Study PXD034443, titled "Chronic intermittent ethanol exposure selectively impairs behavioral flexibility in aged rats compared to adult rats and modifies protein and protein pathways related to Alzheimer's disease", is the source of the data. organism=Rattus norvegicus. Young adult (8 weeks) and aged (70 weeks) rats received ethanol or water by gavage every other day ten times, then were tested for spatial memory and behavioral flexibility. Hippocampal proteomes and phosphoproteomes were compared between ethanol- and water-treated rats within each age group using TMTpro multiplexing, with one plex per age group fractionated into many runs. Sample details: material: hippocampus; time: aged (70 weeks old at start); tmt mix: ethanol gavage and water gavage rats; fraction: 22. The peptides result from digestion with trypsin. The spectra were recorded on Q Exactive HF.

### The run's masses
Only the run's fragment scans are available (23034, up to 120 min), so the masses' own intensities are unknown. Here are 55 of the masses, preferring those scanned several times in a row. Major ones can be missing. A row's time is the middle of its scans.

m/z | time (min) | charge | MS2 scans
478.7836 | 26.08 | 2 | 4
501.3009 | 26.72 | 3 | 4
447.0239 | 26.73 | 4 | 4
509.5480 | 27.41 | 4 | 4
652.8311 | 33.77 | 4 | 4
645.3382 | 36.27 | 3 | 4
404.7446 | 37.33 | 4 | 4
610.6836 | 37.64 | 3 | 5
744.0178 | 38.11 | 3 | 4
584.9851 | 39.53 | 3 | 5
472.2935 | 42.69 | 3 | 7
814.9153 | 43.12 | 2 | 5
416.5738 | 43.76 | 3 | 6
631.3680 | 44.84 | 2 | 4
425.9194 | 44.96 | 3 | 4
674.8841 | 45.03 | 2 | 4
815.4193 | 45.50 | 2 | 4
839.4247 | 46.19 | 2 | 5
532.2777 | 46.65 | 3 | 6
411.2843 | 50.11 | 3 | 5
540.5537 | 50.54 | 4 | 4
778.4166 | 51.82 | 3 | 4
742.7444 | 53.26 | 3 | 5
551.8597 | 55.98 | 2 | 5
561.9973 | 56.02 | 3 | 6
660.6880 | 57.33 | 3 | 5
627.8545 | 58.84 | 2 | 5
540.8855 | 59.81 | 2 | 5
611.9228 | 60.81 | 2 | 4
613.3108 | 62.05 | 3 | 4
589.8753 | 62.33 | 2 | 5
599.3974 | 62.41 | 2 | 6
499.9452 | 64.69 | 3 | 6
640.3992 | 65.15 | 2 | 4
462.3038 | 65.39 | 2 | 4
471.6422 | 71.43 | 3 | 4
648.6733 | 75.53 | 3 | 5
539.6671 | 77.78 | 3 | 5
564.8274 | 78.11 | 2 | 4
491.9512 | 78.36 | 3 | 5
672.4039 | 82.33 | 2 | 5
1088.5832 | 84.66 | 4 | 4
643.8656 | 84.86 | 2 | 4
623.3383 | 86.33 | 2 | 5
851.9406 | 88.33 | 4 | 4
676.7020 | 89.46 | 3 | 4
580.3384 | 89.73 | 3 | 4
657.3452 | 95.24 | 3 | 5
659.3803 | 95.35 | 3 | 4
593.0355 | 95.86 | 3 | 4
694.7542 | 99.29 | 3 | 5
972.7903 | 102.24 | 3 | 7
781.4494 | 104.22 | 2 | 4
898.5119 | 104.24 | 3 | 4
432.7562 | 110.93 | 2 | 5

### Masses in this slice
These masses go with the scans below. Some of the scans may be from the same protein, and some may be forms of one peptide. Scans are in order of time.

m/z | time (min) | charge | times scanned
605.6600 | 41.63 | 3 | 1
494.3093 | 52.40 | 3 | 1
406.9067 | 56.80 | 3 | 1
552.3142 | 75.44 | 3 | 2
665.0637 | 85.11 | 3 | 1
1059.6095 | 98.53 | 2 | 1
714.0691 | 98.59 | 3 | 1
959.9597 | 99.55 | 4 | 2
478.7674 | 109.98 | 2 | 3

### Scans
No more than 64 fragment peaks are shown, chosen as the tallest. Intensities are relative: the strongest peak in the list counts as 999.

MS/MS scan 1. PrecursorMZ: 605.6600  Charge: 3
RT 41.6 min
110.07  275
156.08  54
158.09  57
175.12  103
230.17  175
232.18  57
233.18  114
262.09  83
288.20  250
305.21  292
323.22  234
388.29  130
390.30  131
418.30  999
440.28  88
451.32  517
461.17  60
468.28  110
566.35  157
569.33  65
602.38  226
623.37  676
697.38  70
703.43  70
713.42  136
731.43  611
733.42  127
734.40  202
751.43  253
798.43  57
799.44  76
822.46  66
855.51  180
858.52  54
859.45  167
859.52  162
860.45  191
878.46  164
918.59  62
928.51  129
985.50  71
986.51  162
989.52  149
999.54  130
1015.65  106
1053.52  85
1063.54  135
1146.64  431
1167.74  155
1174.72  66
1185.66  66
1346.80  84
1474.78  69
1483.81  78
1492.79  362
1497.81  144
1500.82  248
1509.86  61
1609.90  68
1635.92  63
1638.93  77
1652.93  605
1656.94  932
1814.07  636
Leading candidate: [TMTpro]-LPSEM[Oxidation]NAQGDK[TMTpro] at M+1, probability 99%
From: Testin (Tes, Q2LAP6)
Peak labels: 305.21 -> cleaved tag; 390.30 -> a_1; 418.30 -> b_1; 451.32 -> y_1; 461.17 -> internal PSEM[Oxidation]; 566.35 -> y_2; 602.38 -> b_3; 623.37 -> y_3; 703.43 -> a_4; 713.42 -> b_4-H2O; 731.43 -> b_4; 733.42 -> y_4-H2O; 734.40 -> y_4-NH3; 751.43 -> y_4; 822.46 -> y_5; 860.45 -> b_5-H2O; 878.46 -> b_5; 928.51 -> b_6-CH4SO; 999.54 -> b_7-CH4SO; 1063.54 -> b_7

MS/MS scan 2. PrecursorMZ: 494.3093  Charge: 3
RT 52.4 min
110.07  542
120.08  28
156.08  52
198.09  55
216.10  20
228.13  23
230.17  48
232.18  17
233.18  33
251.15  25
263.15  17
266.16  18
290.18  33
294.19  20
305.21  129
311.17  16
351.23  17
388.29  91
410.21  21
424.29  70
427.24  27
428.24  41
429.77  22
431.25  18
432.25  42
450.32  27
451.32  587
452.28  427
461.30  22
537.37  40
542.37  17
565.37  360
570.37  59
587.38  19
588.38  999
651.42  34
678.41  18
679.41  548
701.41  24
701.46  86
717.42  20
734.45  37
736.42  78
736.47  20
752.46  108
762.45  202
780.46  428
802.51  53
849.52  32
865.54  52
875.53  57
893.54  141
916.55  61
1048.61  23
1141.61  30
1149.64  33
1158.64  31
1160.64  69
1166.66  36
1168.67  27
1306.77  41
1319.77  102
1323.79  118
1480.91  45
Leading candidate: [TMTpro]-FINTLHK[TMTpro], probability 99%
From: Solute carrier family 15 member 2 (Slc15a2, Q63424)
Peak labels: 110.07 -> H immonium; 120.08 -> F immonium; 198.09 -> internal NT-H2O; 216.10 -> internal NT; 228.13 -> internal IN; 251.15 -> internal LH; 305.21 -> cleaved tag; 351.23 -> y_3^2; 424.29 -> a_1; 451.32 -> y_1; 452.28 -> b_1; 537.37 -> a_2; 565.37 -> b_2; 570.37 -> y_2-H2O; 588.38 -> y_2; 651.42 -> a_3; 679.41 -> b_3; 701.46 -> y_3; 752.46 -> a_4; 762.45 -> b_4-H2O; 780.46 -> b_4; 802.51 -> y_4; 865.54 -> a_5; 875.53 -> b_5-H2O; 893.54 -> b_5; 916.55 -> y_5; 1480.91 -> precursor

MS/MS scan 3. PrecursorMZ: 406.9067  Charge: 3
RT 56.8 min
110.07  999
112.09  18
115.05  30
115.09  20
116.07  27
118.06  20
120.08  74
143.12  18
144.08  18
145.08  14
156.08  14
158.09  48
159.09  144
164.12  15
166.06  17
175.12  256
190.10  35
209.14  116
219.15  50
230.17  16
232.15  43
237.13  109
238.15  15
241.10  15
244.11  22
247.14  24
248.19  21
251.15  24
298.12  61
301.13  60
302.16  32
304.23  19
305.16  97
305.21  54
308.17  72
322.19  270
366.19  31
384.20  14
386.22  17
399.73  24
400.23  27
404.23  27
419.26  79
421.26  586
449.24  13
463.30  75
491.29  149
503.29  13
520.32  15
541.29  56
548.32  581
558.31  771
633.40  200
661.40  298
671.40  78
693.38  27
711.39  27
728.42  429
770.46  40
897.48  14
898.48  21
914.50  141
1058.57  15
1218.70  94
Leading candidate: [TMTpro]-WGLHVFR, probability 99%
From: 3',5'-cyclic-AMP phosphodiesterase 4D (Pde4d, P14270)
Peak labels: 110.07 -> H immonium; 112.09 -> R-NH3 immonium; 120.08 -> F immonium; 158.09 -> y_1-NH3; 159.09 -> W immonium; 175.12 -> y_1; 209.14 -> internal HV-CO; 219.15 -> internal VF-CO; 237.13 -> internal HV; 247.14 -> internal VF; 251.15 -> internal LH; 305.16 -> y_2-NH3; 305.21 -> cleaved tag; 308.17 -> internal GLH; 322.19 -> y_2; 384.20 -> internal HVF; 399.73 -> b_4^2; 404.23 -> y_3-NH3; 421.26 -> y_3; 463.30 -> a_1; 491.29 -> b_1; 520.32 -> a_2; 541.29 -> y_4-NH3; 548.32 -> b_2; 558.31 -> y_4; 633.40 -> a_3; 661.40 -> b_3; 671.40 -> y_5; 711.39 -> y_6-NH3; 728.42 -> y_6; 1218.70 -> precursor

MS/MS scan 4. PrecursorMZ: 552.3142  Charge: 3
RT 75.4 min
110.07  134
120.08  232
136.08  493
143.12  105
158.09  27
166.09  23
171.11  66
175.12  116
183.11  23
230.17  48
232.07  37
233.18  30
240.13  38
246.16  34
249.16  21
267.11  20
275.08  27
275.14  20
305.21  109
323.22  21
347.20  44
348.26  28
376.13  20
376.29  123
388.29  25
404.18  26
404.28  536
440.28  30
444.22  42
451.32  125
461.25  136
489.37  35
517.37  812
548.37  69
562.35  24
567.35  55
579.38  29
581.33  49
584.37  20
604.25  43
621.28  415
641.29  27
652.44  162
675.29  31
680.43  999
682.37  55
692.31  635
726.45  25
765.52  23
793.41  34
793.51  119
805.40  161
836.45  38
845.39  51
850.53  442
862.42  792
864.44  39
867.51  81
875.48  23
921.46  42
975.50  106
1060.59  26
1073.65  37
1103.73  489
Leading candidate: [TMTpro]-VLYIGLAC[Carbamidomethyl]NTAR, probability 99%
From: Major facilitator superfamily domain-containing protein 6 (Mfsd6, A6INV8)
Peak labels: 136.08 -> Y immonium; 143.12 -> internal IG-CO; 158.09 -> y_1-NH3; 171.11 -> internal IG; 175.12 -> y_1; 232.07 -> internal AC[Carbamidomethyl]; 246.16 -> y_2; 275.08 -> internal C[Carbamidomethyl]N; 305.21 -> cleaved tag; 347.20 -> y_3; 376.13 -> internal C[Carbamidomethyl]NT; 376.29 -> a_1; 404.28 -> b_1; 444.22 -> y_4-NH3; 461.25 -> y_4; 489.37 -> a_2; 517.37 -> b_2; 604.25 -> y_5-NH3; 621.28 -> y_5; 652.44 -> a_3; 675.29 -> y_6-NH3; 680.43 -> b_3; 692.31 -> y_6; 765.52 -> a_4; 793.51 -> b_4; 805.40 -> y_7; 845.39 -> y_8-NH3; 850.53 -> b_5; 862.42 -> y_8; 975.50 -> y_9

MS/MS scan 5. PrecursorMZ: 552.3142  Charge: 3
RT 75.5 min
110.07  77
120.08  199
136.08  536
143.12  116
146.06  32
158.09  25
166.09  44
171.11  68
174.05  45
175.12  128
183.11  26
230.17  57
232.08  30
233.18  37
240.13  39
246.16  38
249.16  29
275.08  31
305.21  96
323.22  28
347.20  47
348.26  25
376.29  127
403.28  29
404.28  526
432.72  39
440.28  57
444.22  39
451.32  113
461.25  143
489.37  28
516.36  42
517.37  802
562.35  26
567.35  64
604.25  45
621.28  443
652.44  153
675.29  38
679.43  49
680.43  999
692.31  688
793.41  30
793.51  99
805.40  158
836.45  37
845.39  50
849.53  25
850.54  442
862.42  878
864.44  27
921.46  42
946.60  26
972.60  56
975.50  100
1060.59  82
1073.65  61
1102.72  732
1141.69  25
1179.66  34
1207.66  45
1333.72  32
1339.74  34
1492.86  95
Same precursor as scan 4 and at about the same time. The peaks in common include scan 4's y_2, y_3, y_4, y_5, y_6, y_7, y_8 and y_9.
Leading candidate: [TMTpro]-VLYIGLAC[Carbamidomethyl]NTAR, probability 99%
From: Major facilitator superfamily domain-containing protein 6 (Mfsd6, A6INV8)
Peak labels: 136.08 -> Y immonium; 143.12 -> internal IG-CO; 158.09 -> y_1-NH3; 171.11 -> internal IG; 175.12 -> y_1; 232.08 -> internal AC[Carbamidomethyl]; 246.16 -> y_2; 275.08 -> internal C[Carbamidomethyl]N; 305.21 -> cleaved tag; 347.20 -> y_3; 376.29 -> a_1; 404.28 -> b_1; 444.22 -> y_4-NH3; 461.25 -> y_4; 489.37 -> a_2; 517.37 -> b_2; 604.25 -> y_5-NH3; 621.28 -> y_5; 652.44 -> a_3; 675.29 -> y_6-NH3; 680.43 -> b_3; 692.31 -> y_6; 793.51 -> b_4; 805.40 -> y_7; 845.39 -> y_8-NH3; 850.54 -> b_5; 862.42 -> y_8; 975.50 -> y_9

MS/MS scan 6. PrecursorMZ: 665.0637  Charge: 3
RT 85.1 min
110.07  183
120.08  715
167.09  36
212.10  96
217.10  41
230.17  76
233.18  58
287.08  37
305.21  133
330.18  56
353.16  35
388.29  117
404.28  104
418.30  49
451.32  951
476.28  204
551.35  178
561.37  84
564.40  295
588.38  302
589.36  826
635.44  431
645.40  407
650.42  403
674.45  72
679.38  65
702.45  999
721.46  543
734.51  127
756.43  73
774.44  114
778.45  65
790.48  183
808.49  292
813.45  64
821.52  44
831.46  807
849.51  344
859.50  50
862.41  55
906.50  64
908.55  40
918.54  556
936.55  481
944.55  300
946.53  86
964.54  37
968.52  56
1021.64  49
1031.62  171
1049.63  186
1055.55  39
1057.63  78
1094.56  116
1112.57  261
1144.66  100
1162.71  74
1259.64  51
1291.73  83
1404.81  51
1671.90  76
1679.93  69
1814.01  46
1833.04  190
Leading candidate: [TMTpro]-GNLLFSLIGEGHK[TMTpro], probability 99%
From: NHL repeat containing 2 (Nhlrc2, A0ABK0M4I3)
Peak labels: 110.07 -> H immonium; 120.08 -> F immonium; 305.21 -> cleaved tag; 451.32 -> y_1; 476.28 -> b_2; 561.37 -> a_3; 588.38 -> y_2; 589.36 -> b_3; 645.40 -> y_3; 674.45 -> a_4; 702.45 -> b_4; 756.43 -> y_4-H2O; 774.44 -> y_4; 813.45 -> y_5-H2O; 821.52 -> a_5; 831.46 -> y_5; 849.51 -> b_5; 908.55 -> a_6; 918.54 -> b_6-H2O; 936.55 -> b_6; 944.55 -> y_6; 1021.64 -> a_7; 1031.62 -> b_7-H2O; 1049.63 -> b_7; 1057.63 -> y_7; 1144.66 -> y_8; 1162.71 -> b_8; 1291.73 -> y_9; 1404.81 -> y_10
Looks chimeric with: [TMTpro]-VFVASC[Carbamidomethyl]SGFVAIK[TMTpro]/3 at m/z 665.05, with 551.35 -> b_2; 564.40 -> y_2; 635.44 -> y_3; 650.42 -> b_3; 721.46 -> b_4; 734.51 -> y_4; 808.49 -> b_5; 968.52 -> b_6; 1055.55 -> b_7; 1112.57 -> b_8; 1259.64 -> b_9

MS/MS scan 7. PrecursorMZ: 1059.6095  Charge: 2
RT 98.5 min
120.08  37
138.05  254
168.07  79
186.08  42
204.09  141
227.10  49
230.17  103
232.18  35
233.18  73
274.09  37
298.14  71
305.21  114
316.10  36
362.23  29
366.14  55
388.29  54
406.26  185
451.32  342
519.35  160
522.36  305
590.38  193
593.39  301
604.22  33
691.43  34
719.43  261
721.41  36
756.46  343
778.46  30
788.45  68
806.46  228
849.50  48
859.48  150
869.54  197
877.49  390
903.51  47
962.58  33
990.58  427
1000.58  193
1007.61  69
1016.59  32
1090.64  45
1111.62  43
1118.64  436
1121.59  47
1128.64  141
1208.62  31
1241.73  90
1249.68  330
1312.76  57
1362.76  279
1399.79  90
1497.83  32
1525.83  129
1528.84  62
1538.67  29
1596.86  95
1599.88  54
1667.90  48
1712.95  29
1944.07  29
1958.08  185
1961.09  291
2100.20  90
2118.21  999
Leading candidate: [TMTpro]-TLAESALQMLYAAK[TMTpro], probability 99%
From: Talin 2 (Tln2, D3ZA84)
Peak labels: 305.21 -> cleaved tag; 406.26 -> b_1; 451.32 -> y_1; 519.35 -> b_2; 522.36 -> y_2; 590.38 -> b_3; 593.39 -> y_3; 691.43 -> a_4; 719.43 -> b_4; 756.46 -> y_4; 778.46 -> a_5; 788.45 -> b_5-H2O; 806.46 -> b_5; 849.50 -> a_6; 859.48 -> b_6-H2O; 869.54 -> y_5; 877.49 -> b_6; 962.58 -> a_7; 990.58 -> b_7; 1000.58 -> y_6; 1090.64 -> a_8; 1111.62 -> y_7-NH3; 1118.64 -> b_8; 1128.64 -> y_7; 1241.73 -> y_8; 1249.68 -> b_9; 1312.76 -> y_9; 1362.76 -> b_10; 1399.79 -> y_10; 1497.83 -> a_11; 1525.83 -> b_11; 1528.84 -> y_11; 1596.86 -> b_12; 1599.88 -> y_12; 1667.90 -> b_13; 1712.95 -> y_13; 2118.21 -> precursor

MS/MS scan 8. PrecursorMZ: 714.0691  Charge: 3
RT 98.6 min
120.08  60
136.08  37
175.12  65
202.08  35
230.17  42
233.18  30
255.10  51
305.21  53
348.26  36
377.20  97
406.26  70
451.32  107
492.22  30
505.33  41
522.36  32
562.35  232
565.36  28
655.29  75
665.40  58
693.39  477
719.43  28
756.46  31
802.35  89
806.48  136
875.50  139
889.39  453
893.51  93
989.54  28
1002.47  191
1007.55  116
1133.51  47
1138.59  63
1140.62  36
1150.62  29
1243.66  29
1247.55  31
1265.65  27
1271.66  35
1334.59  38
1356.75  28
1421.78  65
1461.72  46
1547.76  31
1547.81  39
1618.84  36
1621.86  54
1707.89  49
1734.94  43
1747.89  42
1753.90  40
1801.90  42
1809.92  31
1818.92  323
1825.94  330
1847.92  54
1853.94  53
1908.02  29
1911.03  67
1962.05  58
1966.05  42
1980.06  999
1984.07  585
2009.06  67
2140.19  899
Leading candidate: none found

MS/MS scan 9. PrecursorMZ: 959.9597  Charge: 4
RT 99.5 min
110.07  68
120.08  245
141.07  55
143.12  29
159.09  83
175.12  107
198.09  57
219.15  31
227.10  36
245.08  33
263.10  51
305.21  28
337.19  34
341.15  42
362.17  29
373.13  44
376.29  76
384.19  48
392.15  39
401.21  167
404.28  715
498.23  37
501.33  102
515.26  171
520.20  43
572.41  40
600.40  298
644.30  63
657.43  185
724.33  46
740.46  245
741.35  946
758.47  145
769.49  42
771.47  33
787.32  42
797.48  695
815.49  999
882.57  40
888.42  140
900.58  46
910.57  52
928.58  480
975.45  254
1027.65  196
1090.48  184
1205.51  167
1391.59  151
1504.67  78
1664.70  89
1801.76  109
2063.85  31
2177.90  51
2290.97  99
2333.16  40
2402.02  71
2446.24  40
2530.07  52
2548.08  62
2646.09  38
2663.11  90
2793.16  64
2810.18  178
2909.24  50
Leading candidate: [TMTpro]-VPVGTGLVFDEQLNDFHC[Carbamidomethyl]LWDDSFPENPER, probability 99%
From: Protein deacetylase HDAC6 (Hdac6, A0A8I6GM68)
Peak labels: 110.07 -> H immonium; 120.08 -> F immonium; 159.09 -> W immonium; 175.12 -> y_1; 227.10 -> internal PE; 245.08 -> internal DE; 263.10 -> internal FD; 305.21 -> cleaved tag; 341.15 -> internal PEN; 362.17 -> y_6-H2O^2; 373.13 -> internal DEQ; 376.29 -> a_1; 384.19 -> y_3-NH3; 392.15 -> internal FDE; 401.21 -> y_3; 404.28 -> b_1; 498.23 -> y_4-NH3; 501.33 -> b_2; 515.26 -> y_4; 520.20 -> internal FDEQ; 572.41 -> a_3; 600.40 -> b_3; 644.30 -> y_5; 657.43 -> b_4; 724.33 -> y_6-NH3; 740.46 -> b_5-H2O; 741.35 -> y_6; 758.47 -> b_5; 797.48 -> b_6-H2O; 815.49 -> b_6; 888.42 -> y_7; 900.58 -> a_7; 910.57 -> b_7-H2O; 928.58 -> b_7; 975.45 -> y_8; 1027.65 -> b_8; 1090.48 -> y_9; 1205.51 -> y_10; 1391.59 -> y_11; 1504.67 -> y_12; 1664.70 -> y_13; 1801.76 -> y_14; 2063.85 -> y_16; 2177.90 -> y_17; 2290.97 -> y_18; 2333.16 -> b_18; 2402.02 -> y_19-NH3; 2446.24 -> b_19; 2530.07 -> y_20-H2O; 2548.08 -> y_20; 2646.09 -> y_21-NH3; 2663.11 -> y_21; 2793.16 -> y_22-NH3; 2810.18 -> y_22; 2909.24 -> y_23

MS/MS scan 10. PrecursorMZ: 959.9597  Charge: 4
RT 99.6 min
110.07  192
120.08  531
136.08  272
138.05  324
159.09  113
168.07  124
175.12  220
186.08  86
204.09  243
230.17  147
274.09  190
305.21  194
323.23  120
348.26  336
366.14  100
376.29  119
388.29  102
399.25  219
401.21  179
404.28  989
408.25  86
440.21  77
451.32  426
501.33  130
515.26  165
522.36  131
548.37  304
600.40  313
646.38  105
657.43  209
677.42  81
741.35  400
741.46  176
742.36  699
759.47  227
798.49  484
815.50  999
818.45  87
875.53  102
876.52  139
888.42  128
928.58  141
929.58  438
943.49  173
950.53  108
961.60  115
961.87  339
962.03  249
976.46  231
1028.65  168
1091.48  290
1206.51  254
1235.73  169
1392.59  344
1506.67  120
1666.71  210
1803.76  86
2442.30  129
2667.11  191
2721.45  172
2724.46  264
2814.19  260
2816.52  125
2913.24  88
The same precursor as scan 9 and at about the same time. Shared peaks include scan 9's b_4, b_6, b_7, y_1, y_3, y_4, y_6 and y_7.
Leading candidate: [TMTpro]-VPVGTGLVFDEQLNDFHC[Carbamidomethyl]LWDDSFPENPER, probability 90%
From: Protein deacetylase HDAC6 (Hdac6, A0A8I6GM68)
Peak labels: 110.07 -> H immonium; 120.08 -> F immonium; 159.09 -> W immonium; 175.12 -> y_1; 305.21 -> cleaved tag; 376.29 -> a_1; 401.21 -> y_3; 404.28 -> b_1; 501.33 -> b_2; 515.26 -> y_4; 600.40 -> b_3; 657.43 -> b_4; 741.35 -> y_6; 815.50 -> b_6; 888.42 -> y_7; 928.58 -> b_7

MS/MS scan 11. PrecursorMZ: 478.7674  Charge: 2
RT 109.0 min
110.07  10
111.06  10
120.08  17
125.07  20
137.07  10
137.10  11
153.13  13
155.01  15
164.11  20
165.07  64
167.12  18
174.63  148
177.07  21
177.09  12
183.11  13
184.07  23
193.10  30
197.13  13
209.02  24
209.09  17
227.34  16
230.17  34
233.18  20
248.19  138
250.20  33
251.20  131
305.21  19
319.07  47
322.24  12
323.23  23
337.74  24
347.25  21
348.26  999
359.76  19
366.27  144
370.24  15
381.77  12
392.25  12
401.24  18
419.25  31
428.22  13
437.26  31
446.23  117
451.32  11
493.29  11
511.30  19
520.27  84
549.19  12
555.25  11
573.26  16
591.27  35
Leading candidate: no reliable match

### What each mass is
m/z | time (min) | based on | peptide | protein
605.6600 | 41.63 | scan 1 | [TMTpro]-LPSEM[Oxidation]NAQGDK[TMTpro] at M+1 | Tes
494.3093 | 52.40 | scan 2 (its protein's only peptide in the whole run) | [TMTpro]-FINTLHK[TMTpro] | Slc15a2 (rests on one peptide)
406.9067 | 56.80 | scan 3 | [TMTpro]-WGLHVFR | Pde4d
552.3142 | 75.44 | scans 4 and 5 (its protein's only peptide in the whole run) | [TMTpro]-VLYIGLAC[Carbamidomethyl]NTAR | Mfsd6 (rests on one peptide)
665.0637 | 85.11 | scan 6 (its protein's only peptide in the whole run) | [TMTpro]-GNLLFSLIGEGHK[TMTpro] | Nhlrc2 (rests on one peptide)
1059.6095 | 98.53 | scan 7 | [TMTpro]-TLAESALQMLYAAK[TMTpro] | Tln2
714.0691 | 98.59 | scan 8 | no label | -
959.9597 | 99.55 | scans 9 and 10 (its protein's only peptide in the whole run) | [TMTpro]-VPVGTGLVFDEQLNDFHC[Carbamidomethyl]LWDDSFPENPER | Hdac6 (rests on one peptide)
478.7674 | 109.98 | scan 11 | no label | -